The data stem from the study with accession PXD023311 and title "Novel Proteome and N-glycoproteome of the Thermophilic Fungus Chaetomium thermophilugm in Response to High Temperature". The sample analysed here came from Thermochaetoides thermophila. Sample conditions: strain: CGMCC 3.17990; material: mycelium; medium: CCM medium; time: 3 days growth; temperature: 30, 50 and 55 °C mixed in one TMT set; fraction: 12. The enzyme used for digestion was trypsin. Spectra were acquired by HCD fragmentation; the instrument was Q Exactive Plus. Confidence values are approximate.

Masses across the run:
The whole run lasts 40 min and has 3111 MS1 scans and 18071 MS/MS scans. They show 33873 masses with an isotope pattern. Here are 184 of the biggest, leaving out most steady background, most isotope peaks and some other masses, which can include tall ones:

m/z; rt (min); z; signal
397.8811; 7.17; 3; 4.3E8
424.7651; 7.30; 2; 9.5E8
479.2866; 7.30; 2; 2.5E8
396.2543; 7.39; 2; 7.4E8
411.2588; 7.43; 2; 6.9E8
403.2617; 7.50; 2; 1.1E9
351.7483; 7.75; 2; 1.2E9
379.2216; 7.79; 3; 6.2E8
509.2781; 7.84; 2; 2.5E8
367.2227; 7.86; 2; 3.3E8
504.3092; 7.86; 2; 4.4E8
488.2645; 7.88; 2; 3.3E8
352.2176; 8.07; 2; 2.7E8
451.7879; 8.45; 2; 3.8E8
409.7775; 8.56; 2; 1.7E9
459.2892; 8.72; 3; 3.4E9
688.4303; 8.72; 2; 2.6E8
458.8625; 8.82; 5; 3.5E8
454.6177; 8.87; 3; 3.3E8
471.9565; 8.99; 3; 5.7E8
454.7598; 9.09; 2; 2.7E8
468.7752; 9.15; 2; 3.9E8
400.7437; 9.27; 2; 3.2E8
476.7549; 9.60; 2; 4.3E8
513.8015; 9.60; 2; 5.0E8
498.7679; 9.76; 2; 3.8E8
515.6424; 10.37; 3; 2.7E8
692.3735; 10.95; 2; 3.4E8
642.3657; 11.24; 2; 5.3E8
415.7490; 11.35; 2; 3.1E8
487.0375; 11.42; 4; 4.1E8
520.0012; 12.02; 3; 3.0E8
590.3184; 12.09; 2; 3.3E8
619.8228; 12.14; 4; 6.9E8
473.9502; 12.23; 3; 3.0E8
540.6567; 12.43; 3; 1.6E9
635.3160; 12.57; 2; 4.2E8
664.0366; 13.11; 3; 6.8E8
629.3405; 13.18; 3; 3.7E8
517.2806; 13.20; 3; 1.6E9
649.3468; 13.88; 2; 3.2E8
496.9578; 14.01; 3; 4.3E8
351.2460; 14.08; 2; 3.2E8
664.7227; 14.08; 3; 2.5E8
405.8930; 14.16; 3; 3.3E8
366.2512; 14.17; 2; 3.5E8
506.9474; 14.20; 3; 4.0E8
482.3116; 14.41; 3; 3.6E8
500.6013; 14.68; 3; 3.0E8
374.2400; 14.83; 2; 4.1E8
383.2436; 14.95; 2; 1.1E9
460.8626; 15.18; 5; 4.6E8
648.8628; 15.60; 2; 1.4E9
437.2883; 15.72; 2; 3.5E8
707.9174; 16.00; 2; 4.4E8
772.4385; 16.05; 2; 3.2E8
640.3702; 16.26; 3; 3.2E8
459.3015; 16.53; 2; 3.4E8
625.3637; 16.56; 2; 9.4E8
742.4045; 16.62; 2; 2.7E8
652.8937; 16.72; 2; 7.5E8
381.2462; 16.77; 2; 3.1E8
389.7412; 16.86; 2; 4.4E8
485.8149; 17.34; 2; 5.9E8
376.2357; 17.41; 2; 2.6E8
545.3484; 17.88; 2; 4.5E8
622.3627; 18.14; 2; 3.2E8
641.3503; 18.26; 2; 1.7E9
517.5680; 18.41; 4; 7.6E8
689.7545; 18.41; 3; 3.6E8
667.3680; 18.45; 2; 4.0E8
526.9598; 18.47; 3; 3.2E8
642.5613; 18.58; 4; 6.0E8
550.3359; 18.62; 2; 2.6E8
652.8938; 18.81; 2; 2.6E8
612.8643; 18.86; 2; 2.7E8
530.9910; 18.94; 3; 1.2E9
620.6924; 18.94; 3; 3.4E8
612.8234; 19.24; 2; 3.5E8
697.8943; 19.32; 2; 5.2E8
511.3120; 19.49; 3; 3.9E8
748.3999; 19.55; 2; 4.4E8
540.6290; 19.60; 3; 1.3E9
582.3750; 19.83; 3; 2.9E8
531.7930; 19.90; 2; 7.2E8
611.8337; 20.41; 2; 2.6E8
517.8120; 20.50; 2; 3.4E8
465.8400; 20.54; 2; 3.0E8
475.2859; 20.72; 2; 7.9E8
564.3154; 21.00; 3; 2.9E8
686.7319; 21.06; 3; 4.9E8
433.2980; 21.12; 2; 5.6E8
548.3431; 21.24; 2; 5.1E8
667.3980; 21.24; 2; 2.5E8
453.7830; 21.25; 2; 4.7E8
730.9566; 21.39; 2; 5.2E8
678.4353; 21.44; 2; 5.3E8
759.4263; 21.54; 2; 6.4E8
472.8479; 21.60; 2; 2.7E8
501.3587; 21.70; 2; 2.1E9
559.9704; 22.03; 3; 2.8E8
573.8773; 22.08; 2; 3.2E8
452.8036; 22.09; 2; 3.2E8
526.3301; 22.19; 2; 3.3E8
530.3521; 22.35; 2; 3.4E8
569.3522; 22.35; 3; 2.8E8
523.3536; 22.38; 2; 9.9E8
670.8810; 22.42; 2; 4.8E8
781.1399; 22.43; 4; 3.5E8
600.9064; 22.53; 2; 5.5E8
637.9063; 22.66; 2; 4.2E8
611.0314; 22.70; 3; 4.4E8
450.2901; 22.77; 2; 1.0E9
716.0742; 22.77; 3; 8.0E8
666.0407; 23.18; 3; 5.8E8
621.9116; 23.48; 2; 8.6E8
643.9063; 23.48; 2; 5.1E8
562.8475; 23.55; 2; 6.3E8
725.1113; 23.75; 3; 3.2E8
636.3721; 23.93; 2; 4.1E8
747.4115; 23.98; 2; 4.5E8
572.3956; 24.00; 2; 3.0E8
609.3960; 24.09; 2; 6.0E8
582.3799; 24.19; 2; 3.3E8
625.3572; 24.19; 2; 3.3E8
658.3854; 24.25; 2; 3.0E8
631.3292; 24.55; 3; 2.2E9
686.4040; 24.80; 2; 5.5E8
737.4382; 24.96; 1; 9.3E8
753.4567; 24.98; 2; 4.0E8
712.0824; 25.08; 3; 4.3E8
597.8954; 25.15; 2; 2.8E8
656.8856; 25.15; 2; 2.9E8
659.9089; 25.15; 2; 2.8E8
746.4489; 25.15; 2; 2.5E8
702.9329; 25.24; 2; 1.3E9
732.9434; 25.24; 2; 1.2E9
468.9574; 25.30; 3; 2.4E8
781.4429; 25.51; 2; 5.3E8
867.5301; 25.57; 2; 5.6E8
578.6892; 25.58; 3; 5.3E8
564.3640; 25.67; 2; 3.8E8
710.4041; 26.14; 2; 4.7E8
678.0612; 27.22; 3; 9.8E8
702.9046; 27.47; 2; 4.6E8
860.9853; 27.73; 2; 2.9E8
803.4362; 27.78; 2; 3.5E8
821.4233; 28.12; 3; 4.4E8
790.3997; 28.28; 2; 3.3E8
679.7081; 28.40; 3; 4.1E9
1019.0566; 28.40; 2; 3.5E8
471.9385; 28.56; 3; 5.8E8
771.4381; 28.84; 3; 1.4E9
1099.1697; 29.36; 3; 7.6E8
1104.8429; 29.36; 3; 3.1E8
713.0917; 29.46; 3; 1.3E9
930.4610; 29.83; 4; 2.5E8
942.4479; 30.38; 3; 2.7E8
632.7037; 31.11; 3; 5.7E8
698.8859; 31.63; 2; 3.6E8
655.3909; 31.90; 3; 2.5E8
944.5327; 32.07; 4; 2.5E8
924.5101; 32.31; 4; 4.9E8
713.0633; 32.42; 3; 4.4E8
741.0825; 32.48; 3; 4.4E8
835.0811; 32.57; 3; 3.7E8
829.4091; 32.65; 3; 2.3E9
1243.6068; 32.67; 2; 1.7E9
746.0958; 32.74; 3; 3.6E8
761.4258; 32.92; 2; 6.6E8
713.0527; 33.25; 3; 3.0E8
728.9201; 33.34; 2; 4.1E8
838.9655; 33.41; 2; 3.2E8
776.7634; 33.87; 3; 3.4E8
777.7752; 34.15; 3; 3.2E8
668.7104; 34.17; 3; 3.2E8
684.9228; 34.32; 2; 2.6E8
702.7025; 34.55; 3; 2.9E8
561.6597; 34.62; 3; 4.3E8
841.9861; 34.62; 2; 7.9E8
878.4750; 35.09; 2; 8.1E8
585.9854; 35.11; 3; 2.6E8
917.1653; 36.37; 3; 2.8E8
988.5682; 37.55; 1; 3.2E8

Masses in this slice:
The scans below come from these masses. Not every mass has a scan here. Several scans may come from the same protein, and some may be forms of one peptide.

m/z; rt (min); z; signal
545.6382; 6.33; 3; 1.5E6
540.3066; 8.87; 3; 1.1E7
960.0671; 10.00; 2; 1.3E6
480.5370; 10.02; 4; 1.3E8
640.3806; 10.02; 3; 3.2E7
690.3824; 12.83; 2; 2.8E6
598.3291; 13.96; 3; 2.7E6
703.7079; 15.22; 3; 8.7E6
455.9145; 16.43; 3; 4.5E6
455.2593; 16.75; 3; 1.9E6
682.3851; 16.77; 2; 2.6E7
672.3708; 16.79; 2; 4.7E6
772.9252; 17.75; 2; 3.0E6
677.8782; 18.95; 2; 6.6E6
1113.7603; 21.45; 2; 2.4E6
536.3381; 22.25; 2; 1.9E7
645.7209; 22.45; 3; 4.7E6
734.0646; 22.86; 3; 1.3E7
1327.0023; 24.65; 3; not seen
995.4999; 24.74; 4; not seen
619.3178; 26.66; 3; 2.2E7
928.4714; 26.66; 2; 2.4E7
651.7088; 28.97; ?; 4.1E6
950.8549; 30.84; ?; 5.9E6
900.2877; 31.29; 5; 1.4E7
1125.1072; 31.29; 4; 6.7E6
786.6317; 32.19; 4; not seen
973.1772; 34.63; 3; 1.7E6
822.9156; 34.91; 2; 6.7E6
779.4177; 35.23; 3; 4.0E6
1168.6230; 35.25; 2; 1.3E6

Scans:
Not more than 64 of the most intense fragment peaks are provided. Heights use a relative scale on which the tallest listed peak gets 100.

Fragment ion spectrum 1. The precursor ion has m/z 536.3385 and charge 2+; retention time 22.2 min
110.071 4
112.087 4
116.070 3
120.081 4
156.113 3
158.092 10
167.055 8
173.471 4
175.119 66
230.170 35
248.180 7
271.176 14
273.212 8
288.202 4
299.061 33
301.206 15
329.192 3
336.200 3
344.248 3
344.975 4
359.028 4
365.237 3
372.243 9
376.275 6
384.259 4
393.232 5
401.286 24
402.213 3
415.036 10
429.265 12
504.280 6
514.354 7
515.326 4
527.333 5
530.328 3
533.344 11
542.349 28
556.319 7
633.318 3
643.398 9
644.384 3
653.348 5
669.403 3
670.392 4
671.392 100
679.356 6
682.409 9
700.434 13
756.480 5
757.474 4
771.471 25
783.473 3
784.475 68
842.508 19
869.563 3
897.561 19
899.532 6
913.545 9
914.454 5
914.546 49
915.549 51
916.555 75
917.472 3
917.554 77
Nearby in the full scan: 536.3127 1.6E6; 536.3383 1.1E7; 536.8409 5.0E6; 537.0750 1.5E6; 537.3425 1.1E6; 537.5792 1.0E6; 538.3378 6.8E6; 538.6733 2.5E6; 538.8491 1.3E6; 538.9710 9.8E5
Match: [+229.1629]-AAGIELLR (confidence 0.99)
Annotated peaks:
| m/z | ion |
|---|---|
| 175.12 | y1 |
| 288.20 | y2 |
| 401.29 | y3 |
| 530.33 | y4 |
| 700.43 | y6 |
| 771.47 | y7 |
| 301.21 | b1 |
| 372.24 | b2 |
| 429.27 | b3 |
| 542.35 | b4 |
| 671.39 | b5 |
| 784.48 | b6 |
| 897.56 | b7 |
| 158.09 | y1-NH3 |
| 271.18 | y2-NH3 |
| 384.26 | y3-NH3 |
| 273.21 | a1 |
| 344.25 | a2 |
| 514.35 | a4 |
| 643.40 | a5 |
| 756.48 | a6 |
| 869.56 | a7 |
| 527.33 | prec-H2O 2+ |
| 112.09 | imm(R-NH3) |
| 230.17 | cleaved tag |

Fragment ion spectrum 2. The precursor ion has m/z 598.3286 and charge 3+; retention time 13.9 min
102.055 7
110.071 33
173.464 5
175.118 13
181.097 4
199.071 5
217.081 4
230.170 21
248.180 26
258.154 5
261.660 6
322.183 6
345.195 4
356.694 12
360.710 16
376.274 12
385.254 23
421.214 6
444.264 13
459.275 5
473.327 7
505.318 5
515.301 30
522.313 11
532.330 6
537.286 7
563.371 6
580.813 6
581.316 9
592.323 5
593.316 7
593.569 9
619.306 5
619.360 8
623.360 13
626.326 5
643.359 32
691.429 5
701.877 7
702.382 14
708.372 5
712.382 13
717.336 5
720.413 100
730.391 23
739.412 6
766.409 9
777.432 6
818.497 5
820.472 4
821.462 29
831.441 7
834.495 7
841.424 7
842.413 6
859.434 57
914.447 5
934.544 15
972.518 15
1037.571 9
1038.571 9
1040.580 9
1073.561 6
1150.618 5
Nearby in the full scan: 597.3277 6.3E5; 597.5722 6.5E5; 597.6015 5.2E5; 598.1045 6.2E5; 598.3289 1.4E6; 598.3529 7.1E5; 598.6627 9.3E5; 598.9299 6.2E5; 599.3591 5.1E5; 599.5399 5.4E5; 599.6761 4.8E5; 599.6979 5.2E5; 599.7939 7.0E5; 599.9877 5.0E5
Match: [+229.1629]-DVAQSELTPTHPIR (confidence 0.99)
Annotated peaks:
| m/z | ion |
|---|---|
| 175.12 | y1 |
| 385.25 | y3 |
| 522.31 | y4 |
| 261.66 | y4 2+ |
| 623.36 | y5 |
| 720.41 | y6 |
| 360.71 | y6 2+ |
| 821.46 | y7 |
| 934.54 | y8 |
| 1150.62 | y10 |
| 345.20 | b1 |
| 444.26 | b2 |
| 515.30 | b3 |
| 643.36 | b4 |
| 730.39 | b5 |
| 859.43 | b6 |
| 972.52 | b7 |
| 1073.56 | b8 |
| 626.33 | b4-NH3 |
| 712.38 | b5-H2O |
| 841.42 | b6-H2O |
| 842.41 | b6-NH3 |
| 831.44 | a6 |
| 592.32 | prec-H2O 3+ |
| 199.07 | internal-SE-H2O |
| 217.08 | internal-SE |
| 102.06 | imm(E) |
| 110.07 | imm(H) |
| 230.17 | cleaved tag |

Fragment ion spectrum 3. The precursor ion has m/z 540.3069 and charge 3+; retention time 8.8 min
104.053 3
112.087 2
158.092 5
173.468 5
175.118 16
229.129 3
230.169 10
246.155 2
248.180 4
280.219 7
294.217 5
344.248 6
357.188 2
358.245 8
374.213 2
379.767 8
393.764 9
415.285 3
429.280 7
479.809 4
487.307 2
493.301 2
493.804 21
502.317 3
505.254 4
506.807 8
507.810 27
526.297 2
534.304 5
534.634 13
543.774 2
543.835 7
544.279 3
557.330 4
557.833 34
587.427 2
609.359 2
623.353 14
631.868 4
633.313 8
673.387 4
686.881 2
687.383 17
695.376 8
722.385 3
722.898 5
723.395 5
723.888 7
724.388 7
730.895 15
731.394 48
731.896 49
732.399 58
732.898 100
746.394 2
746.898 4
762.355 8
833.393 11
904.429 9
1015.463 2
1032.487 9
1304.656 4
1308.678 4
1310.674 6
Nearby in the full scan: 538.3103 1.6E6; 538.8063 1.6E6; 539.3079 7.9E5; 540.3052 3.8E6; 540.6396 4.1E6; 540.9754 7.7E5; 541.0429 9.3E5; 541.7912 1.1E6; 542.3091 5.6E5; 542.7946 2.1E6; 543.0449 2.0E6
Match: [+229.1629]-K[+229.1629]QAAEQMQAR (confidence 0.99)
Annotated peaks:
| m/z | ion |
|---|---|
| 175.12 | y1 |
| 246.16 | y2 |
| 374.21 | y3 |
| 505.25 | y4 |
| 633.31 | y5 |
| 762.36 | y6 |
| 833.39 | y7 |
| 904.43 | y8 |
| 1032.49 | y9 |
| 587.43 | b1 |
| 294.22 | b1 2+ |
| 358.25 | b2 2+ |
| 393.76 | b3 2+ |
| 429.28 | b4 2+ |
| 493.80 | b5 2+ |
| 557.83 | b6 2+ |
| 623.35 | b7 2+ |
| 687.38 | b8 2+ |
| 722.90 | b9 2+ |
| 158.09 | y1-NH3 |
| 229.13 | y2-NH3 |
| 357.19 | y3-NH3 |
| 1015.46 | y9-NH3 |
| 534.30 | prec-H2O 3+ |
| 534.63 | prec-NH3 3+ |
| 104.05 | imm(M) |
| 112.09 | imm(R-NH3) |
| 230.17 | cleaved tag |
| 723.40 | b9 2+ 13C |

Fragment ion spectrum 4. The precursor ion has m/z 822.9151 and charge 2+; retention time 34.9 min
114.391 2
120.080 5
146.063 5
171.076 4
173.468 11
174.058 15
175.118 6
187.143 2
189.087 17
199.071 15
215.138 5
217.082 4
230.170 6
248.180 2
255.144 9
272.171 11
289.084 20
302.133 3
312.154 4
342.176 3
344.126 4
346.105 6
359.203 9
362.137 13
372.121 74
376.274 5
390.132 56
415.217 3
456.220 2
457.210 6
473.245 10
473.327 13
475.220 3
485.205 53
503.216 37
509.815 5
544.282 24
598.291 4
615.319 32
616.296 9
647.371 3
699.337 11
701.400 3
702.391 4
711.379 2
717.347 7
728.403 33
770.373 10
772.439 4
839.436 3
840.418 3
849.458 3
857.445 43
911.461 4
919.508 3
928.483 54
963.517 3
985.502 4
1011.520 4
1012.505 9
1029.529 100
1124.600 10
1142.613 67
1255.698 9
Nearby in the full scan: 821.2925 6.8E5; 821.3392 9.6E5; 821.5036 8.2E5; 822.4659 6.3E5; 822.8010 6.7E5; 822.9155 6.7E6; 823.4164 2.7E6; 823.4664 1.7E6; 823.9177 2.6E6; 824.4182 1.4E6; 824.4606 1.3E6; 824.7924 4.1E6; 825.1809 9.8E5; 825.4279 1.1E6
Match: [+42.0106]-MDTLLTAEIAANSPR (confidence 0.99)
Annotated peaks:
| m/z | ion |
|---|---|
| 175.12 | y1 |
| 272.17 | y2 |
| 359.20 | y3 |
| 473.25 | y4 |
| 544.28 | y5 |
| 615.32 | y6 |
| 728.40 | y7 |
| 857.45 | y8 |
| 928.48 | y9 |
| 1029.53 | y10 |
| 1142.61 | y11 |
| 1255.70 | y12 |
| 174.06 | b1 |
| 289.08 | b2 |
| 390.13 | b3 |
| 503.22 | b4 |
| 616.30 | b5 |
| 717.35 | b6 |
| 255.14 | y2-NH3 |
| 342.18 | y3-NH3 |
| 456.22 | y4-NH3 |
| 711.38 | y7-NH3 |
| 839.44 | y8-H2O |
| 840.42 | y8-NH3 |
| 911.46 | y9-NH3 |
| 1011.52 | y10-H2O |
| 1124.60 | y11-H2O |
| 372.12 | b3-H2O |
| 485.21 | b4-H2O |
| 598.29 | b5-H2O |
| 699.34 | b6-H2O |
| 770.37 | b7-H2O |
| 1012.51 | b9-H2O |
| 146.06 | a1 |
| 362.14 | a3 |
| 475.22 | a4 |
| 187.14 | internal-TL-CO |
| 189.09 | internal-DT-CO |
| 199.07 | internal-DT-H2O |
| 215.14 | internal-TL |
| 217.08 | internal-DT |
| 302.13 | internal-TAE |
| 415.22 | internal-LTAE |

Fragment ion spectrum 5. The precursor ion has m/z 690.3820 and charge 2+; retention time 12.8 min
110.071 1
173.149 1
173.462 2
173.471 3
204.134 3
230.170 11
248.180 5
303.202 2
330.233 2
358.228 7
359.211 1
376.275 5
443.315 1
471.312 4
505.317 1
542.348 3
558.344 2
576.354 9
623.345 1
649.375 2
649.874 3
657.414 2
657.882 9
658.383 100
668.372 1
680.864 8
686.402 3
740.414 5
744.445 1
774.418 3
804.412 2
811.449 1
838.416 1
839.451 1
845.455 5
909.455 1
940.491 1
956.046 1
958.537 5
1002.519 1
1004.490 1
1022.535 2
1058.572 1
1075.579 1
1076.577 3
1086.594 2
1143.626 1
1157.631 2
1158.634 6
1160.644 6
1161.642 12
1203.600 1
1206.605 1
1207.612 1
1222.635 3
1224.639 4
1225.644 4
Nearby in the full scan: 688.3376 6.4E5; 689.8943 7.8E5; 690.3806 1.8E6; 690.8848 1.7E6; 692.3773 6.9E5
Match: [+229.1629]-QLAM[+15.9949]DAEK[+229.1629] (confidence 0.99)
Annotated peaks:
| m/z | ion |
|---|---|
| 376.28 | y1 |
| 505.32 | y2 |
| 576.35 | y3 |
| 838.42 | y5 |
| 909.46 | y6 |
| 1022.54 | y7 |
| 358.23 | b1 |
| 471.31 | b2 |
| 542.35 | b3 |
| 804.41 | b5 |
| 1004.49 | b7 |
| 558.34 | y3-H2O |
| 774.42 | y5-CH4SO |
| 845.46 | y6-CH4SO |
| 958.54 | y7-CH4SO |
| 740.41 | b5-CH4SO |
| 811.45 | b6-CH4SO |
| 940.49 | b7-CH4SO |
| 330.23 | a1 |
| 443.32 | a2 |
| 658.38 | prec-CH4SO 2+ |
| 230.17 | cleaved tag |

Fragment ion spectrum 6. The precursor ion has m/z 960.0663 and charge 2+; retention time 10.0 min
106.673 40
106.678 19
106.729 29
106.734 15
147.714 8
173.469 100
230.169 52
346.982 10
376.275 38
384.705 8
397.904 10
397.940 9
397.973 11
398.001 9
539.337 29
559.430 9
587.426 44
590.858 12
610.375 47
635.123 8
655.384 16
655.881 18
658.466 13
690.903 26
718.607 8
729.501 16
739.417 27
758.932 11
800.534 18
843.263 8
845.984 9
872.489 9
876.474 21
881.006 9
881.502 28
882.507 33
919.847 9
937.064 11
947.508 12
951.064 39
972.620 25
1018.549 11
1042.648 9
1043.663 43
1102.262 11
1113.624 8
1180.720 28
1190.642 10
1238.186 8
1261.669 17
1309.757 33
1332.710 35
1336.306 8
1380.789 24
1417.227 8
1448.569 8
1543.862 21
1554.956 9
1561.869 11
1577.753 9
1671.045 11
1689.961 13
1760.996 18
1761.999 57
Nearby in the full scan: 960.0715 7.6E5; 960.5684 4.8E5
Match: [+229.1629]-K[+229.1629]AAATAAHEAYK[+229.1629] (confidence 0.99)
Annotated peaks:
| m/z | ion |
|---|---|
| 376.28 | y1 |
| 539.34 | y2 |
| 610.38 | y3 |
| 739.42 | y4 |
| 876.47 | y5 |
| 947.51 | y6 |
| 1018.55 | y7 |
| 1190.64 | y9 |
| 1261.67 | y10 |
| 1332.71 | y11 |
| 587.43 | b1 |
| 658.47 | b2 |
| 729.50 | b3 |
| 800.53 | b4 |
| 972.62 | b6 |
| 1043.66 | b7 |
| 1180.72 | b8 |
| 590.86 | b8 2+ |
| 1309.76 | b9 |
| 655.38 | b9 2+ |
| 1380.79 | b10 |
| 690.90 | b10 2+ |
| 1543.86 | b11 |
| 559.43 | a1 |
| 951.06 | prec-H2O 2+ |
| 230.17 | cleaved tag |
| 655.88 | b9 2+ 13C |

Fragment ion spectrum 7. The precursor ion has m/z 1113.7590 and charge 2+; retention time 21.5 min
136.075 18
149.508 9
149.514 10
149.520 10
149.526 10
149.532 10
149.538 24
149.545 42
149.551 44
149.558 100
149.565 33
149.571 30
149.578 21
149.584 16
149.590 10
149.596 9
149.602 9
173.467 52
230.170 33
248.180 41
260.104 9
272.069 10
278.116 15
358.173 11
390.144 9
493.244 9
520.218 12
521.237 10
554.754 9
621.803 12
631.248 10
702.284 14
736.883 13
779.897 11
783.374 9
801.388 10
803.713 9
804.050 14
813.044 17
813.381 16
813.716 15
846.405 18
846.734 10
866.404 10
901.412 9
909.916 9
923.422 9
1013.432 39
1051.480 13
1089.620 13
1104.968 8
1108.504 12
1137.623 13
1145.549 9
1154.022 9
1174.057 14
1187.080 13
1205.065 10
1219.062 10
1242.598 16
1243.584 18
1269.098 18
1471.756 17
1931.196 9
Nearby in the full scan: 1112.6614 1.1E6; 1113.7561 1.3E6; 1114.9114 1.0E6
Match: no reliable match

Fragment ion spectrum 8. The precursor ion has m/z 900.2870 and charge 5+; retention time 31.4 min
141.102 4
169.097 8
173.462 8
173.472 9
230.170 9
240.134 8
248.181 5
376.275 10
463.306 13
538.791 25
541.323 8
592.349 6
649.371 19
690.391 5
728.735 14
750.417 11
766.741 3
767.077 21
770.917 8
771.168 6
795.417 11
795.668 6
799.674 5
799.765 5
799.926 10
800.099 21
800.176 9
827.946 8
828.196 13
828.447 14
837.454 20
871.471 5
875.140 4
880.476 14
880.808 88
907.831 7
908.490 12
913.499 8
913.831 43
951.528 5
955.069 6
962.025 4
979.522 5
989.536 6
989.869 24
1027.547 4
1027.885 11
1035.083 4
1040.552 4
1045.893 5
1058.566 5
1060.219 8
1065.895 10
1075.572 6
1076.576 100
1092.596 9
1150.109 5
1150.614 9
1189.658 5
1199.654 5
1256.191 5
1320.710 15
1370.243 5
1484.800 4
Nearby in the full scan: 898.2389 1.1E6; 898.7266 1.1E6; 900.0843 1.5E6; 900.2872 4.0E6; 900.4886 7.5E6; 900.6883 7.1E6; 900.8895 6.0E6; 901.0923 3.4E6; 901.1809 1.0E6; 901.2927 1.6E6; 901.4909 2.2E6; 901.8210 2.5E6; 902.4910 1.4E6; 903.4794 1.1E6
Match: [+229.1629]-HK[+229.1629]IEDELEK[+229.1629]VC[+57.0215]N[+0.9840]DVLEVLDNNLIPAASTGESK[+229.1629] (confidence 0.98)
Annotated peaks:
| m/z | ion |
|---|---|
| 376.28 | y1 |
| 463.31 | y2 |
| 592.35 | y3 |
| 649.37 | y4 |
| 750.42 | y5 |
| 837.45 | y6 |
| 908.49 | y7 |
| 979.52 | y8 |
| 1076.58 | y9 |
| 538.79 | y9 2+ |
| 1189.66 | y10 |
| 541.32 | b5 2+ |
| 955.07 | b10 2+ |
| 1035.08 | b11 2+ |
| 690.39 | b11 3+ |
| 1092.60 | b12 2+ |
| 728.74 | b12 3+ |
| 1150.11 | b13 2+ |
| 767.08 | b13 3+ |
| 1199.65 | b14 2+ |
| 800.10 | b14 3+ |
| 1256.19 | b15 2+ |
| 1320.71 | b16 2+ |
| 880.81 | b16 3+ |
| 1370.24 | b17 2+ |
| 913.83 | b17 3+ |
| 951.53 | b18 3+ |
| 989.87 | b19 3+ |
| 1027.89 | b20 3+ |
| 1065.90 | b21 3+ |
| 1058.57 | y9-H2O |
| 141.10 | internal-PA-CO |
| 169.10 | internal-PA |
| 240.13 | internal-PAA |
| 230.17 | cleaved tag |
| 1150.61 | b13 2+ 13C |

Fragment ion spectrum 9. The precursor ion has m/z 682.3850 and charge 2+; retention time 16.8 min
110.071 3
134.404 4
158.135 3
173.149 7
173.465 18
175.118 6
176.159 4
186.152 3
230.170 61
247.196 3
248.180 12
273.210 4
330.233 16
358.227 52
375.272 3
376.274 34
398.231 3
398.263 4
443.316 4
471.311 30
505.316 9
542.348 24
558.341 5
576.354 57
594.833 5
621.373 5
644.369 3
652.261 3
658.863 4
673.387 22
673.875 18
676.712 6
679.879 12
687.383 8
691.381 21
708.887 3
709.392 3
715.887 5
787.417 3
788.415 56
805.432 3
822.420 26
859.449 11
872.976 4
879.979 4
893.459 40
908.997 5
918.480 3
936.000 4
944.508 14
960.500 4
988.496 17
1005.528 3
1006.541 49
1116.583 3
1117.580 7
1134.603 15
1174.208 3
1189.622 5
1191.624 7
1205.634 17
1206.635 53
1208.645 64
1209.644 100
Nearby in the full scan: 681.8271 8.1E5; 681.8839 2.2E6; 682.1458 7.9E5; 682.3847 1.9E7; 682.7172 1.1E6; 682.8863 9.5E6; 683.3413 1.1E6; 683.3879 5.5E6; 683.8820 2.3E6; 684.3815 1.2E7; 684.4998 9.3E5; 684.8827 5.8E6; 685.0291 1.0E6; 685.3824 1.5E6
Compared with scan 5, this peptide measures about 15.99 Da lighter. The peaks in common include scan 5's b1, b2, b3, y1, y2 and y3. Shifted by that mass: scan 5's b5 to 788.42, b7 to 988.50, y5 to 822.42, y6 to 893.46, y7 to 1006.54.
Match: [+229.1629]-QLAMDAEK[+229.1629] (confidence 0.99)
Annotated peaks:
| m/z | ion |
|---|---|
| 376.27 | y1 |
| 505.32 | y2 |
| 576.35 | y3 |
| 691.38 | y4 |
| 822.42 | y5 |
| 893.46 | y6 |
| 1006.54 | y7 |
| 358.23 | b1 |
| 471.31 | b2 |
| 542.35 | b3 |
| 673.39 | b4 |
| 788.42 | b5 |
| 859.45 | b6 |
| 988.50 | b7 |
| 558.34 | y3-H2O |
| 330.23 | a1 |
| 443.32 | a2 |
| 960.50 | a7 |
| 673.88 | prec-NH3 2+ |
| 230.17 | cleaved tag |

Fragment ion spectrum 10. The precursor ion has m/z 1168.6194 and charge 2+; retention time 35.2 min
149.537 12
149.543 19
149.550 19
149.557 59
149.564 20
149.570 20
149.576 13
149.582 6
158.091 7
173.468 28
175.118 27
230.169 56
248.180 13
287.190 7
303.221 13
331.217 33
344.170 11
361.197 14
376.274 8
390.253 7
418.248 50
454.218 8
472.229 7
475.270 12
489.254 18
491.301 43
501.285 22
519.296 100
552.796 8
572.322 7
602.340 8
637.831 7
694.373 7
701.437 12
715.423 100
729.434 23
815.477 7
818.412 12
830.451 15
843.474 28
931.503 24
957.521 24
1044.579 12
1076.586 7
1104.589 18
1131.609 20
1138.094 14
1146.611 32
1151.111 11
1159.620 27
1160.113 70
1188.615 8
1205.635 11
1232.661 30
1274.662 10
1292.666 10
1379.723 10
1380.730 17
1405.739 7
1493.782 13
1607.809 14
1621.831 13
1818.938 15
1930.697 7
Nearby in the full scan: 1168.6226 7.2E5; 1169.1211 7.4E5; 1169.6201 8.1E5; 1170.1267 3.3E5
Match: [+229.1629]-TSTPLNNFTSITDLIQWR (confidence 0.99)
Annotated peaks:
| m/z | ion |
|---|---|
| 175.12 | y1 |
| 361.20 | y2 |
| 489.25 | y3 |
| 602.34 | y4 |
| 715.42 | y5 |
| 830.45 | y6 |
| 931.50 | y7 |
| 1044.58 | y8 |
| 1131.61 | y9 |
| 1232.66 | y10 |
| 1379.72 | y11 |
| 1493.78 | y12 |
| 1607.81 | y13 |
| 331.22 | b1 |
| 418.25 | b2 |
| 519.30 | b3 |
| 729.43 | b5 |
| 843.47 | b6 |
| 957.52 | b7 |
| 1104.59 | b8 |
| 1205.64 | b9 |
| 1292.67 | b10 |
| 1405.74 | b11 |
| 1621.83 | b13 |
| 158.09 | y1-NH3 |
| 344.17 | y2-NH3 |
| 472.23 | y3-NH3 |
| 501.29 | b3-H2O |
| 1188.62 | b9-NH3 |
| 1274.66 | b10-H2O |
| 303.22 | a1 |
| 390.25 | a2 |
| 491.30 | a3 |
| 701.44 | a5 |
| 815.48 | a6 |
| 1076.59 | a8 |
| 1159.62 | prec-H2O 2+ |
| 1160.11 | prec-NH3 2+ |
| 230.17 | cleaved tag |
| 1380.73 | y11 13C |

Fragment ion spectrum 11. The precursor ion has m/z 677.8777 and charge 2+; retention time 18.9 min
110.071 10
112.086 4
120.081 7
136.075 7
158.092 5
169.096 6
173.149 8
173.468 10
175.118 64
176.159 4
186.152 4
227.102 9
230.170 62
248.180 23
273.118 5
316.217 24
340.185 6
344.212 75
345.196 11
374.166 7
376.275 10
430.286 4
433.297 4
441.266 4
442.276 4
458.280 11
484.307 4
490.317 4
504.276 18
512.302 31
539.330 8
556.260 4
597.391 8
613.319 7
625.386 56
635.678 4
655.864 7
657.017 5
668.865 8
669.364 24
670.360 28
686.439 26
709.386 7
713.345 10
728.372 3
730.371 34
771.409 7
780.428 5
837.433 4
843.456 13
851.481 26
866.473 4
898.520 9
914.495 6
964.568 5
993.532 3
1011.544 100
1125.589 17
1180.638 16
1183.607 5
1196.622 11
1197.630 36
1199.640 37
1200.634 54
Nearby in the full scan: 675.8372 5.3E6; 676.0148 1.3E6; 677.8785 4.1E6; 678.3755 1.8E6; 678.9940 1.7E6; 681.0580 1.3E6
Match: [+229.1629]-NPALPEITDR (confidence 0.99)
Annotated peaks:
| m/z | ion |
|---|---|
| 175.12 | y1 |
| 504.28 | y4 |
| 730.37 | y6 |
| 843.46 | y7 |
| 914.50 | y8 |
| 1011.54 | y9 |
| 344.21 | b1 |
| 441.27 | b2 |
| 512.30 | b3 |
| 625.39 | b4 |
| 851.48 | b6 |
| 964.57 | b7 |
| 1180.64 | b9 |
| 158.09 | y1-NH3 |
| 273.12 | y2-NH3 |
| 374.17 | y3-NH3 |
| 713.35 | y6-NH3 |
| 993.53 | y9-H2O |
| 316.22 | a1 |
| 484.31 | a3 |
| 597.39 | a4 |
| 669.36 | prec-NH3 2+ |
| 169.10 | internal-PA |
| 227.10 | internal-PE |
| 340.19 | internal-LPE |
| 556.26 | internal-PEITD |
| 112.09 | imm(R-NH3) |
| 230.17 | cleaved tag |

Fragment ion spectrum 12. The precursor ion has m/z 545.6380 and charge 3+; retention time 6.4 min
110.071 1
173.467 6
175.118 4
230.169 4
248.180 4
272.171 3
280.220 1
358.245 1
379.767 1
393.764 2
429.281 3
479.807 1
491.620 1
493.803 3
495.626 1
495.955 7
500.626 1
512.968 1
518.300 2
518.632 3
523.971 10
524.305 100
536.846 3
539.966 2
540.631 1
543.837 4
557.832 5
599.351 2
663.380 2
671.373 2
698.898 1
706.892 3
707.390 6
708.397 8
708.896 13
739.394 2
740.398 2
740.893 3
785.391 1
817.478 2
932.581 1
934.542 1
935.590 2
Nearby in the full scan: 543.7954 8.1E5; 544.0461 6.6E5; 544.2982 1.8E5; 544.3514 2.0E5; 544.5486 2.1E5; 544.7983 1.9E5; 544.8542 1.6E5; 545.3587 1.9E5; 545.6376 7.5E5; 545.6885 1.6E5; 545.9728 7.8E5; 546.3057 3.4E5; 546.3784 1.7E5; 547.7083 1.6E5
Against scan 3, this peptide measures about 15.99 Da heavier. Recurring here: scan 3's b2 2+, b3 2+, b4 2+, b5 2+, b6 2+ and y1.
Match: [+229.1629]-K[+229.1629]QAAEQM[+15.9949]QAR (confidence 0.90)
Annotated peaks:
| m/z | ion |
|---|---|
| 175.12 | y1 |
| 358.25 | b2 2+ |
| 393.76 | b3 2+ |
| 429.28 | b4 2+ |
| 493.80 | b5 2+ |
| 557.83 | b6 2+ |
| 785.39 | y7-CH4SO |
| 524.31 | prec-CH4SO 3+ |
| 539.97 | prec-NH3 3+ |
| 230.17 | cleaved tag |

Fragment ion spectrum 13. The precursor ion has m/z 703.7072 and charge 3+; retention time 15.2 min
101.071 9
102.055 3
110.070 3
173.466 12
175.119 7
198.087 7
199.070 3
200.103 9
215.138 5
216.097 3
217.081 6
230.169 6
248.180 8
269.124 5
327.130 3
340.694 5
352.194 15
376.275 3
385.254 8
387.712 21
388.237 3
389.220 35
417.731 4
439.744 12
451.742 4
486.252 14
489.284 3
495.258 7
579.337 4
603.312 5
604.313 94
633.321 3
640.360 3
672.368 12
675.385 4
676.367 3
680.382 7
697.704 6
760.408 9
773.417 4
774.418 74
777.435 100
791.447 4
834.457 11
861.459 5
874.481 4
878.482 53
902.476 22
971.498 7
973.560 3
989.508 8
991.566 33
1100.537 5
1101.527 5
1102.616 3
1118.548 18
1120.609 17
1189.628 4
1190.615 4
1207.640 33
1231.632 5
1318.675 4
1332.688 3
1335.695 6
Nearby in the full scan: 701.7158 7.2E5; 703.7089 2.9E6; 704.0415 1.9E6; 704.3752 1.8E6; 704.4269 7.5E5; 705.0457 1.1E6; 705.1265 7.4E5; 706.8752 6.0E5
Match: [+229.1629]-SATDVAQSELTPTH[+57.0215]PIR (confidence 0.90)
Annotated peaks:
| m/z | ion |
|---|---|
| 175.12 | y1 |
| 385.25 | y3 |
| 579.34 | y4 |
| 680.38 | y5 |
| 340.69 | y5 2+ |
| 777.44 | y6 |
| 389.22 | y6 2+ |
| 878.48 | y7 |
| 439.74 | y7 2+ |
| 991.57 | y8 |
| 1120.61 | y9 |
| 1207.64 | y10 |
| 1335.70 | y11 |
| 388.24 | b2 |
| 489.28 | b3 |
| 604.31 | b4 |
| 774.42 | b6 |
| 902.48 | b7 |
| 989.51 | b8 |
| 1118.55 | b9 |
| 1231.63 | b10 |
| 1332.69 | b11 |
| 760.41 | y6-NH3 |
| 973.56 | y8-H2O |
| 1189.63 | y10-H2O |
| 1190.62 | y10-NH3 |
| 1318.68 | y11-NH3 |
| 971.50 | b8-H2O |
| 1100.54 | b9-H2O |
| 1101.53 | b9-NH3 |
| 874.48 | a7 |
| 697.70 | prec-H2O 3+ |
| 198.09 | internal-QS-H2O |
| 199.07 | internal-TD-H2O |
| 200.10 | internal-AQ |
| 215.14 | internal-LT |
| 216.10 | internal-QS |
| 217.08 | internal-TD |
| 101.07 | imm(Q) |
| 102.06 | imm(E) |
| 110.07 | imm(H) |
| 230.17 | cleaved tag |

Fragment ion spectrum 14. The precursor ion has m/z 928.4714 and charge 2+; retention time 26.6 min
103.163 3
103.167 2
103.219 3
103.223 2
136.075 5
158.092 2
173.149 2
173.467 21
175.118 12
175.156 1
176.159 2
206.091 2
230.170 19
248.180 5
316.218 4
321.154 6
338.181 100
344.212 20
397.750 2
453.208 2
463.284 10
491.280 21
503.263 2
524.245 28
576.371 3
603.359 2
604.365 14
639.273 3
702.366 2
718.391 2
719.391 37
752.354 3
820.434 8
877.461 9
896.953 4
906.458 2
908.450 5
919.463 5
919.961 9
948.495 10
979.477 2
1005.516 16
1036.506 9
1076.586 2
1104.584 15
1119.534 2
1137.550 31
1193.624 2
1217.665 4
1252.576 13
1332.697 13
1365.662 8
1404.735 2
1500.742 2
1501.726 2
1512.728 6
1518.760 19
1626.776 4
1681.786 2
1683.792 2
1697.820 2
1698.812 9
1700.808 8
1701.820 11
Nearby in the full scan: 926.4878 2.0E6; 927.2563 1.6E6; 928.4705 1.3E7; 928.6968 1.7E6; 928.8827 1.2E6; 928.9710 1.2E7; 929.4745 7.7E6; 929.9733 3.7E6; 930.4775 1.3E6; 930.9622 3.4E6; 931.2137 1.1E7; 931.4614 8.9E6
Match: [+229.1629]-NFIDTGAGVIDADYR (confidence 0.99)
Annotated peaks:
| m/z | ion |
|---|---|
| 175.12 | y1 |
| 338.18 | y2 |
| 453.21 | y3 |
| 524.25 | y4 |
| 639.27 | y5 |
| 752.35 | y6 |
| 908.45 | y8 |
| 979.48 | y9 |
| 1036.51 | y10 |
| 1137.55 | y11 |
| 1252.58 | y12 |
| 1365.66 | y13 |
| 1512.73 | y14 |
| 344.21 | b1 |
| 491.28 | b2 |
| 604.37 | b3 |
| 719.39 | b4 |
| 820.43 | b5 |
| 877.46 | b6 |
| 948.50 | b7 |
| 1005.52 | b8 |
| 1104.58 | b9 |
| 1217.67 | b10 |
| 1332.70 | b11 |
| 1518.76 | b13 |
| 158.09 | y1-NH3 |
| 321.15 | y2-NH3 |
| 1119.53 | y11-H2O |
| 702.37 | b4-NH3 |
| 1500.74 | b13-H2O |
| 1501.73 | b13-NH3 |
| 316.22 | a1 |
| 463.28 | a2 |
| 576.37 | a3 |
| 1076.59 | a9 |
| 919.46 | prec-H2O 2+ |
| 919.96 | prec-NH3 2+ |
| 136.08 | imm(Y) |
| 230.17 | cleaved tag |

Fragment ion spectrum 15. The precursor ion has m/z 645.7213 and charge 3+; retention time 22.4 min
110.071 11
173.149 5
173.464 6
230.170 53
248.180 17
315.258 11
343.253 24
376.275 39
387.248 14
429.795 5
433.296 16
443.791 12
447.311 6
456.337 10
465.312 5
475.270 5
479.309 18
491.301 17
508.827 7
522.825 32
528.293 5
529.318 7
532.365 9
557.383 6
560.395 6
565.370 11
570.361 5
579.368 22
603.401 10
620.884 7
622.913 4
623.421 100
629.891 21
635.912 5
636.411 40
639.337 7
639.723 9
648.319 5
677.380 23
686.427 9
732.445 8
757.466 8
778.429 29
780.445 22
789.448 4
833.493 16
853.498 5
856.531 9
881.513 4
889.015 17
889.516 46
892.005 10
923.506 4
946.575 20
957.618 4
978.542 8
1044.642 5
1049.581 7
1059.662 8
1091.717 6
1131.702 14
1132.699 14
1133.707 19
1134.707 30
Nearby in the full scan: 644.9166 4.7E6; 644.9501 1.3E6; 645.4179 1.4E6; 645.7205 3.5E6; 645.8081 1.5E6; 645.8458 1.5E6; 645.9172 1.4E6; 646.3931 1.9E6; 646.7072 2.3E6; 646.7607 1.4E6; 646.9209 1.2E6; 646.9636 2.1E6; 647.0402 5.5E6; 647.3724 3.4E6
Match: [+229.1629]-GK[+229.1629]EIASITWDK[+229.1629] (confidence 0.99)
Annotated peaks:
| m/z | ion |
|---|---|
| 376.28 | y1 |
| 491.30 | y2 |
| 677.38 | y3 |
| 778.43 | y4 |
| 978.54 | y6 |
| 1049.58 | y7 |
| 387.25 | b3 2+ |
| 443.79 | b4 2+ |
| 957.62 | b5 |
| 479.31 | b5 2+ |
| 1044.64 | b6 |
| 522.83 | b6 2+ |
| 579.37 | b7 2+ |
| 629.89 | b8 2+ |
| 780.45 | b10 2+ |
| 570.36 | b7-H2O 2+ |
| 620.88 | b8-H2O 2+ |
| 639.72 | prec-H2O 3+ |
| 230.17 | cleaved tag |

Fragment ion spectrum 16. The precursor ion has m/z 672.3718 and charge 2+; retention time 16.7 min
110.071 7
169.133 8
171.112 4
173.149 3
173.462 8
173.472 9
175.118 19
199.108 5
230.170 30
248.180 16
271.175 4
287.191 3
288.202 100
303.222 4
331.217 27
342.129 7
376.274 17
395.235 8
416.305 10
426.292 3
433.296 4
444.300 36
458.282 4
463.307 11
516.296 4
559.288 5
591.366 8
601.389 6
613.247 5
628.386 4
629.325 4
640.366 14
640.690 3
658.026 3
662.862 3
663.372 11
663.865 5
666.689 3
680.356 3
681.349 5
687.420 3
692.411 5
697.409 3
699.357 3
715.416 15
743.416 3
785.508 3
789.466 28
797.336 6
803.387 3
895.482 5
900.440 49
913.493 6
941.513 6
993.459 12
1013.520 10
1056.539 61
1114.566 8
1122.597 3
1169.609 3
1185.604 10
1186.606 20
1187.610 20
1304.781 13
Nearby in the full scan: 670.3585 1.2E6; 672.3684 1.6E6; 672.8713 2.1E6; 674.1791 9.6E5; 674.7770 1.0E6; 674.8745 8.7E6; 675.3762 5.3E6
Match: [+229.1629]-TIPSSPEDIR (confidence 0.99)
Annotated peaks:
| m/z | ion |
|---|---|
| 175.12 | y1 |
| 288.20 | y2 |
| 629.33 | y5 |
| 803.39 | y7 |
| 900.44 | y8 |
| 1013.52 | y9 |
| 331.22 | b1 |
| 444.30 | b2 |
| 628.39 | b4 |
| 715.42 | b5 |
| 941.51 | b7 |
| 1056.54 | b8 |
| 271.18 | y2-NH3 |
| 426.29 | b2-H2O |
| 697.41 | b5-H2O |
| 303.22 | a1 |
| 416.31 | a2 |
| 687.42 | a5 |
| 342.13 | internal-PED |
| 613.25 | internal-PSSPED |
| 230.17 | cleaved tag |

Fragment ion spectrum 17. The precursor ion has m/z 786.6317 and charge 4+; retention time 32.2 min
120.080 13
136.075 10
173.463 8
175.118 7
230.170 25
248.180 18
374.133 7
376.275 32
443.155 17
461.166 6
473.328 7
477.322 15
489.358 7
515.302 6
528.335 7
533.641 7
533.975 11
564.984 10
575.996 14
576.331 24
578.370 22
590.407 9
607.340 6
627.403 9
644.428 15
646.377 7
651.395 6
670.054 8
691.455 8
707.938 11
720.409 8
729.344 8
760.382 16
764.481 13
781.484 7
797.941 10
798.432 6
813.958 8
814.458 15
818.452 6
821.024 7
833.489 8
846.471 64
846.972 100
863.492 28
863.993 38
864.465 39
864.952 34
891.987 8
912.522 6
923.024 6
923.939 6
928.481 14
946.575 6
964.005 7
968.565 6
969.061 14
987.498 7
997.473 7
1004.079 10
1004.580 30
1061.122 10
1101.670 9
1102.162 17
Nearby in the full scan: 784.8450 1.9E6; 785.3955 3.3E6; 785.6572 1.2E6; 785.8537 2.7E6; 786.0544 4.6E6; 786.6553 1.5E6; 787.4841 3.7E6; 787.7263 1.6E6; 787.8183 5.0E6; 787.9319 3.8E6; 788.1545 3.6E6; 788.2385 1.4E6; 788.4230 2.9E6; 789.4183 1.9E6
Match: [+229.1629]-DIMGNINYFFELHDDDGDGK[+229.1629]VDR (confidence 0.65)
Annotated peaks:
| m/z | ion |
|---|---|
| 175.12 | y1 |
| 729.34 | y11 2+ |
| 923.94 | y14 2+ |
| 997.47 | y15 2+ |
| 760.38 | b5 |
| 120.08 | imm(F) |
| 136.08 | imm(Y) |
| 230.17 | cleaved tag |

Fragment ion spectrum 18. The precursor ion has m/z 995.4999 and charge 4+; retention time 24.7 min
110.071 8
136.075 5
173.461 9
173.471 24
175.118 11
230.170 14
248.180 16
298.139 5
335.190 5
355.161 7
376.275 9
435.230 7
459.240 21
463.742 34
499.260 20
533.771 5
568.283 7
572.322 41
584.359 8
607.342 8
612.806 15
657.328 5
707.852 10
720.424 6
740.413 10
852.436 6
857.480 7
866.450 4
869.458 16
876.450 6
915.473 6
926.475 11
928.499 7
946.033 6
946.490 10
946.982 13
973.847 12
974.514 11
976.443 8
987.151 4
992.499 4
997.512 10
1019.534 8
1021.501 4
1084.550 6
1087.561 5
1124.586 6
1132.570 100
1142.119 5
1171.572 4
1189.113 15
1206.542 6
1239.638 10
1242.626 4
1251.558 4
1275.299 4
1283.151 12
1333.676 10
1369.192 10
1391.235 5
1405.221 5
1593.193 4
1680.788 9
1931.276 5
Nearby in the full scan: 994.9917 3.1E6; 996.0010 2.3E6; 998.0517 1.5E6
Match: [+229.1629]-SSPAPAEGASSAATSTIPEK[+229.1629]PTYLTEGESQVWDR (confidence 0.99)
Annotated peaks:
| m/z | ion |
|---|---|
| 175.12 | y1 |
| 976.44 | y8 |
| 1206.54 | y10 |
| 1680.79 | y14 |
| 1019.53 | y15 2+ |
| 1132.57 | y17 2+ |
| 1189.11 | y18 2+ |
| 1239.64 | y19 2+ |
| 1283.15 | y20 2+ |
| 1333.68 | y21 2+ |
| 1369.19 | y22 2+ |
| 572.32 | b4 |
| 740.41 | b6 |
| 869.46 | b7 |
| 926.48 | b8 |
| 997.51 | b9 |
| 1084.55 | b10 |
| 1171.57 | b11 |
| 1242.63 | b12 |
| 298.14 | internal-PAE |
| 355.16 | internal-PAEG |
| 584.36 | internal-PEK[+229.1629] |
| 136.08 | imm(Y) |
| 230.17 | cleaved tag |

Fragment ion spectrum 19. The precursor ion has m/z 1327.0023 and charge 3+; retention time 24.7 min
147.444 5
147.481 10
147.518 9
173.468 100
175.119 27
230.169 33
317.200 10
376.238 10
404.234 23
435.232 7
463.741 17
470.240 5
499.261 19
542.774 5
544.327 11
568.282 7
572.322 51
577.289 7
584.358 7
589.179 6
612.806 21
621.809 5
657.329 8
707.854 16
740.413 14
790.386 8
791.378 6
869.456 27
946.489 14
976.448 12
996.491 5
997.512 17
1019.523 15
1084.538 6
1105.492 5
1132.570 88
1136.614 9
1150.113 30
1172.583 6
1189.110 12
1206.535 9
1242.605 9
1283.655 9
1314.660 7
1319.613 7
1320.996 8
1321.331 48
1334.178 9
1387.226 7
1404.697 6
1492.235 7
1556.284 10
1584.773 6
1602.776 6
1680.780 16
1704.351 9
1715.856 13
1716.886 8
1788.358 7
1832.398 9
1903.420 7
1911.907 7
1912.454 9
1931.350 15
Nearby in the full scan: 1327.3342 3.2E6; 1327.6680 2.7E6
Same neutral mass as scan 18, in a different charge state and at about the same time. Recurring here: scan 18's b12, y1, y8, y10, y14, y15 2+, y17 2+ and y18 2+.
Match: [+229.1629]-SSPAPAEGASSAATSTIPEK[+229.1629]PTYLTEGESQVWDR (confidence 0.99)
Annotated peaks:
| m/z | ion |
|---|---|
| 175.12 | y1 |
| 790.39 | y6 |
| 976.45 | y8 |
| 1105.49 | y9 |
| 1206.54 | y10 |
| 1319.61 | y11 |
| 1680.78 | y14 |
| 1019.52 | y15 2+ |
| 1132.57 | y17 2+ |
| 1189.11 | y18 2+ |
| 1404.70 | y23 2+ |
| 1704.35 | y30 2+ |
| 1788.36 | y32 2+ |
| 317.20 | b1 |
| 404.23 | b2 |
| 572.32 | b4 |
| 740.41 | b6 |
| 869.46 | b7 |
| 997.51 | b9 |
| 1084.54 | b10 |
| 1242.61 | b12 |
| 1602.78 | b16 |
| 1715.86 | b17 |
| 1150.11 | b20 2+ |
| 1387.23 | b24 2+ |
| 1584.77 | b16-H2O |
| 376.24 | a2 |
| 544.33 | a4 |
| 1321.00 | prec-H2O 3+ |
| 1321.33 | prec-NH3 3+ |
| 584.36 | internal-PEK[+229.1629] |
| 230.17 | cleaved tag |

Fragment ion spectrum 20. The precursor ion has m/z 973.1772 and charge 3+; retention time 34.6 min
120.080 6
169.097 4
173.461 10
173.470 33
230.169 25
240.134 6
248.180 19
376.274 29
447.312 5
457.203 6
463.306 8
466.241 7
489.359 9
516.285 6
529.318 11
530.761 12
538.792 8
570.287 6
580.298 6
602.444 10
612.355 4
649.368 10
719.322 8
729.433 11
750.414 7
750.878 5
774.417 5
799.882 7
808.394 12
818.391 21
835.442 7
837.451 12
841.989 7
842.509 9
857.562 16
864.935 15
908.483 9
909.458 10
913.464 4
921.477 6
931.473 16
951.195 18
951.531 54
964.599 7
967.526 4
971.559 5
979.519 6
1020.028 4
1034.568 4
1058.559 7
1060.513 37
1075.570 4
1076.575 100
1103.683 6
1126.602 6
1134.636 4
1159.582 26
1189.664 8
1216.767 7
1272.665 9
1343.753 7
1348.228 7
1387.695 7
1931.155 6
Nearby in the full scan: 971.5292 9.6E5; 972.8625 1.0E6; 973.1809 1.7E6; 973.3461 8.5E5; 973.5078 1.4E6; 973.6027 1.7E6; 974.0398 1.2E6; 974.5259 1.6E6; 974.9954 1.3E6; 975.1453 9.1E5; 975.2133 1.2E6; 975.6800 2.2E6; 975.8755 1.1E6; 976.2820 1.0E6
Relative to scan 8, the neutral mass is about 1579.89 Da lighter. The peaks in common include that scan's y4, y5, y6, y7, y8, y9, y9 2+ and y10.
Match: [+229.1629]-VC[+57.0215]N[+0.9840]DVLEVLDNNLIPAASTGESK[+229.1629] (confidence 0.95)
Annotated peaks:
| m/z | ion |
|---|---|
| 376.27 | y1 |
| 463.31 | y2 |
| 649.37 | y4 |
| 750.41 | y5 |
| 837.45 | y6 |
| 908.48 | y7 |
| 979.52 | y8 |
| 1076.58 | y9 |
| 538.79 | y9 2+ |
| 1189.66 | y10 |
| 719.32 | b4 |
| 818.39 | b5 |
| 931.47 | b6 |
| 1060.51 | b7 |
| 1159.58 | b8 |
| 1272.67 | b9 |
| 1387.70 | b10 |
| 1058.56 | y9-H2O |
| 913.46 | b6-H2O |
| 169.10 | internal-PA |
| 240.13 | internal-PAA |
| 457.20 | internal-LDNN |
| 230.17 | cleaved tag |

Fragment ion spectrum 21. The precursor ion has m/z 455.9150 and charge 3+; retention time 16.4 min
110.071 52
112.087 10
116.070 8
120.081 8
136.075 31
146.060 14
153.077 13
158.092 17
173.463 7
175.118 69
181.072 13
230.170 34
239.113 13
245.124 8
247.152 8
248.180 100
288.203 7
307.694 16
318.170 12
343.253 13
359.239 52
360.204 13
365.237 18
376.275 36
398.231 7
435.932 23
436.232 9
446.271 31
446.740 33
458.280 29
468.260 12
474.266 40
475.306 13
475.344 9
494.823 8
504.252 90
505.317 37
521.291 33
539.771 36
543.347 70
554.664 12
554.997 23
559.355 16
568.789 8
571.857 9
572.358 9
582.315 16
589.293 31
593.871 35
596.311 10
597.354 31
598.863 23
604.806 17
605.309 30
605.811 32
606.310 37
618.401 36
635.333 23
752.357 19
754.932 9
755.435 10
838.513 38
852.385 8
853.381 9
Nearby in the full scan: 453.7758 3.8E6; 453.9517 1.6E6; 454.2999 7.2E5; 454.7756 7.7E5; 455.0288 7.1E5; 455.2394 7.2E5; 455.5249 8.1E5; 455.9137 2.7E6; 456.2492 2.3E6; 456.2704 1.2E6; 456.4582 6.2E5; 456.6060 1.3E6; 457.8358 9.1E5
Match: [+229.1629]-LDRYDDALR (confidence 0.99)
Annotated peaks:
| m/z | ion |
|---|---|
| 175.12 | y1 |
| 288.20 | y2 |
| 359.24 | y3 |
| 474.27 | y4 |
| 589.29 | y5 |
| 752.36 | y6 |
| 343.25 | b1 |
| 458.28 | b2 |
| 307.69 | b3 2+ |
| 446.74 | b5 2+ |
| 504.25 | b6 2+ |
| 539.77 | b7 2+ |
| 596.31 | b8 2+ |
| 158.09 | y1-NH3 |
| 597.35 | b3-NH3 |
| 112.09 | imm(R-NH3) |
| 136.08 | imm(Y) |
| 230.17 | cleaved tag |

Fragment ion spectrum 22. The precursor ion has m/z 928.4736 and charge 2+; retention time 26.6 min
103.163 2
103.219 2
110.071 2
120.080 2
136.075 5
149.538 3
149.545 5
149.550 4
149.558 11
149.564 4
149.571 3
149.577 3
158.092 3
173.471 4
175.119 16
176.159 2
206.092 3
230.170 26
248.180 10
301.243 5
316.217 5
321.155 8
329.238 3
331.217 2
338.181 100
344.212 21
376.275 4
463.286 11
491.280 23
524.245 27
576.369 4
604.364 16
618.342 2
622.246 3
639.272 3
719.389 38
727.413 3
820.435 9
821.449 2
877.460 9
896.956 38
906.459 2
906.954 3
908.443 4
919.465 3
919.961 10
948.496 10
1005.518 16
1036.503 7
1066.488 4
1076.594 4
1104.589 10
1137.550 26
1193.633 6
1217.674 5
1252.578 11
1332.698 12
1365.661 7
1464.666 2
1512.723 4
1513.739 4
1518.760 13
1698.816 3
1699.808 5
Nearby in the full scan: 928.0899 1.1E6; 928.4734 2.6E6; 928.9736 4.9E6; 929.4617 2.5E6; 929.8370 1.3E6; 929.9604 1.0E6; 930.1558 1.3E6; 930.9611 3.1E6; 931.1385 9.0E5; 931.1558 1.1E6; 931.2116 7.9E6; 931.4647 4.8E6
The same precursor as scan 14 and at about the same time. Recurring here: scan 14's y4, y5, y8, y10, y11, y12, y13 and y14.
Match: [+229.1629]-NFIDTGAGVIDADYR (confidence 0.99)
Annotated peaks:
| m/z | ion |
|---|---|
| 175.12 | y1 |
| 338.18 | y2 |
| 524.25 | y4 |
| 639.27 | y5 |
| 908.44 | y8 |
| 1036.50 | y10 |
| 1137.55 | y11 |
| 1252.58 | y12 |
| 1365.66 | y13 |
| 1512.72 | y14 |
| 344.21 | b1 |
| 491.28 | b2 |
| 604.36 | b3 |
| 719.39 | b4 |
| 820.44 | b5 |
| 877.46 | b6 |
| 948.50 | b7 |
| 1005.52 | b8 |
| 1104.59 | b9 |
| 1217.67 | b10 |
| 1332.70 | b11 |
| 1518.76 | b13 |
| 158.09 | y1-NH3 |
| 321.16 | y2-NH3 |
| 622.25 | y5-NH3 |
| 316.22 | a1 |
| 463.29 | a2 |
| 576.37 | a3 |
| 1076.59 | a9 |
| 919.47 | prec-H2O 2+ |
| 919.96 | prec-NH3 2+ |
| 120.08 | imm(F) |
| 136.08 | imm(Y) |
| 230.17 | cleaved tag |
| 1513.74 | y14 13C |

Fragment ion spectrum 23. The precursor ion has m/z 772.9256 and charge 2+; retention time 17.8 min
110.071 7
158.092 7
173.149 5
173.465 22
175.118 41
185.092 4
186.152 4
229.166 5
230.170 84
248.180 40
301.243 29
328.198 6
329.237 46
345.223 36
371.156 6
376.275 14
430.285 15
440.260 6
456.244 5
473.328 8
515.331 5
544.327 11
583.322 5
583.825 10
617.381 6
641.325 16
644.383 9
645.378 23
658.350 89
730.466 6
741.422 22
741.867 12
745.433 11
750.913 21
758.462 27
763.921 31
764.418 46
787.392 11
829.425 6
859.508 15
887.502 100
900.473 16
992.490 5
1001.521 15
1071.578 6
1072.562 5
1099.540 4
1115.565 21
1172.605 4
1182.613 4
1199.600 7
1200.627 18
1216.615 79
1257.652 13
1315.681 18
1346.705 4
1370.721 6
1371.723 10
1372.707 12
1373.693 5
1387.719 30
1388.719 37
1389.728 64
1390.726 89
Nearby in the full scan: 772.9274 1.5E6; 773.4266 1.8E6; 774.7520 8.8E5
Match: [+229.1629]-VTNTLEPSEGLR (confidence 0.99)
Annotated peaks:
| m/z | ion |
|---|---|
| 175.12 | y1 |
| 345.22 | y3 |
| 658.35 | y6 |
| 787.39 | y7 |
| 900.47 | y8 |
| 1001.52 | y9 |
| 1115.57 | y10 |
| 1216.62 | y11 |
| 329.24 | b1 |
| 430.29 | b2 |
| 544.33 | b3 |
| 645.38 | b4 |
| 758.46 | b5 |
| 887.50 | b6 |
| 1071.58 | b8 |
| 1200.63 | b9 |
| 1257.65 | b10 |
| 1370.72 | b11 |
| 158.09 | y1-NH3 |
| 328.20 | y3-NH3 |
| 641.33 | y6-NH3 |
| 1182.61 | b9-H2O |
| 301.24 | a1 |
| 617.38 | a4 |
| 730.47 | a5 |
| 859.51 | a6 |
| 763.92 | prec-H2O 2+ |
| 764.42 | prec-NH3 2+ |
| 185.09 | internal-PS |
| 371.16 | internal-PSEG |
| 230.17 | cleaved tag |
| 1371.72 | b11 13C |

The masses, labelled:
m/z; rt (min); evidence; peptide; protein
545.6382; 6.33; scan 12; [+229.1629]-K[+229.1629]QAAEQM[+15.9949]QAR; Translocation protein SEC62 (G0S8L3)
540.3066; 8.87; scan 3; [+229.1629]-K[+229.1629]QAAEQMQAR; Translocation protein SEC62 (G0S8L3)
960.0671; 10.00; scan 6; [+229.1629]-K[+229.1629]AAATAAHEAYK[+229.1629]; 14-3-3 domain-containing protein (G0SBN0)
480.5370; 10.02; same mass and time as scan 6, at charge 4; [+229.1629]-K[+229.1629]AAATAAHEAYK[+229.1629]; 14-3-3 domain-containing protein (G0SBN0)
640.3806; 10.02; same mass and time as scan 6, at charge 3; [+229.1629]-K[+229.1629]AAATAAHEAYK[+229.1629]; 14-3-3 domain-containing protein (G0SBN0)
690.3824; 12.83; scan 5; [+229.1629]-QLAM[+15.9949]DAEK[+229.1629]; Translocation protein SEC62 (G0S8L3)
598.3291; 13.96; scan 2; [+229.1629]-DVAQSELTPTHPIR; 14-3-3 domain-containing protein (G0SBN0)
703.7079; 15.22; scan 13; [+229.1629]-SATDVAQSELTPTH[+57.0215]PIR; 14-3-3 domain-containing protein (G0SBN0)
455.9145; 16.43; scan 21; [+229.1629]-LDRYDDALR; Signal recognition particle subunit SRP72 (G0S7U1)
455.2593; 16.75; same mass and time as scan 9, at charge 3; [+229.1629]-QLAMDAEK[+229.1629]; Translocation protein SEC62 (G0S8L3)
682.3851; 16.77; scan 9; [+229.1629]-QLAMDAEK[+229.1629]; Translocation protein SEC62 (G0S8L3)
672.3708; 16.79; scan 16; [+229.1629]-TIPSSPEDIR; 6-phosphofructo-2-kinase/fructose-2, 6-bisphosphatase-like protein (G0S7S1)
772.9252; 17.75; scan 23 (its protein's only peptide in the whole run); [+229.1629]-VTNTLEPSEGLR; Putative heavy metal protein (G0S6Y0) (rests on one peptide)
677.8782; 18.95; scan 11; [+229.1629]-NPALPEITDR; Translocation protein SEC62 (G0S8L3)
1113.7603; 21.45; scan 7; unknown; -
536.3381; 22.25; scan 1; [+229.1629]-AAGIELLR; Signal recognition particle subunit SRP72 (G0S7U1)
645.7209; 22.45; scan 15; [+229.1629]-GK[+229.1629]EIASITWDK[+229.1629]; DMAP1-binding domain-containing protein (G0S415)
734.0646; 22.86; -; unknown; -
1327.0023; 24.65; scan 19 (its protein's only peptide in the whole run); [+229.1629]-SSPAPAEGASSAATSTIPEK[+229.1629]PTYLTEGESQVWDR; Bola-like protein (G0S8P2) (rests on one peptide)
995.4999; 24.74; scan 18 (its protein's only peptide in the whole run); [+229.1629]-SSPAPAEGASSAATSTIPEK[+229.1629]PTYLTEGESQVWDR; Bola-like protein (G0S8P2) (rests on one peptide)
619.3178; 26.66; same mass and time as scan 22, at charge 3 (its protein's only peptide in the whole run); [+229.1629]-NFIDTGAGVIDADYR; Deoxyuridine 5'-triphosphate nucleotidohydrolase (G0SF72) (rests on one peptide)
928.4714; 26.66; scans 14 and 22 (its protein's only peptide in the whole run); [+229.1629]-NFIDTGAGVIDADYR; Deoxyuridine 5'-triphosphate nucleotidohydrolase (G0SF72) (rests on one peptide)
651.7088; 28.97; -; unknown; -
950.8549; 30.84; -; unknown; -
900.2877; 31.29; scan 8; [+229.1629]-HK[+229.1629]IEDELEK[+229.1629]VC[+57.0215]N[+0.9840]DVLEVLDNNLIPAASTGESK[+229.1629]; 14-3-3 domain-containing protein (G0SBN0)
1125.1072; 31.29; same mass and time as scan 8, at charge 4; [+229.1629]-HK[+229.1629]IEDELEK[+229.1629]VC[+57.0215]N[+0.9840]DVLEVLDNNLIPAASTGESK[+229.1629]; 14-3-3 domain-containing protein (G0SBN0)
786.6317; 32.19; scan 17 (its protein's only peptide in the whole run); [+229.1629]-DIMGNINYFFELHDDDGDGK[+229.1629]VDR (uncertain); GTPase-activating protein gyp2-like protein (G0RZW8), if the peptide is right (rests on one peptide)
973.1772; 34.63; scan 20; [+229.1629]-VC[+57.0215]N[+0.9840]DVLEVLDNNLIPAASTGESK[+229.1629]; 14-3-3 domain-containing protein (G0SBN0)
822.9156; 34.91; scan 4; [+42.0106]-MDTLLTAEIAANSPR; 6-phosphofructo-2-kinase/fructose-2, 6-bisphosphatase-like protein (G0S7S1)
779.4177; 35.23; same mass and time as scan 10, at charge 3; [+229.1629]-TSTPLNNFTSITDLIQWR; DMAP1-binding domain-containing protein (G0S415)
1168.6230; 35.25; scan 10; [+229.1629]-TSTPLNNFTSITDLIQWR; DMAP1-binding domain-containing protein (G0S415)

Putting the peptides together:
- Scans 1 and 21: 2 peptides of Signal recognition particle subunit SRP72 (CTHT_0028810, G0S7U1, Chaetomium thermophilum). These scans cover residues 56-64 and 477-484 of its 682 residues.
- Scans 2, 6, 8, 13 and 20: 5 peptides of 14-3-3 domain-containing protein (CTHT_0054160, G0SBN0, Chaetomium thermophilum). These scans cover residues 88-119 and 143-171 of its 269 residues.
- Scans 3, 5, 9, 11 and 12: 3 peptides of Translocation protein SEC62 (CTHT_0038490, G0S8L3, Chaetomium thermophilum). These scans cover residues 46-53, 67-76 and 195-204 of its 423 residues.
- Scans 4 and 16: 2 peptides of 6-phosphofructo-2-kinase/fructose-2, 6-bisphosphatase-like protein (CTHT_0028610, G0S7S1, Chaetomium thermophilum). These scans cover residues 1-15 and 466-475 of its 534 residues.
- Scans 10 and 15: 2 peptides of DMAP1-binding domain-containing protein (CTHT_0022200, G0S415, Chaetomium thermophilum). These scans cover residues 298-308 and 1030-1047 of its 1799 residues.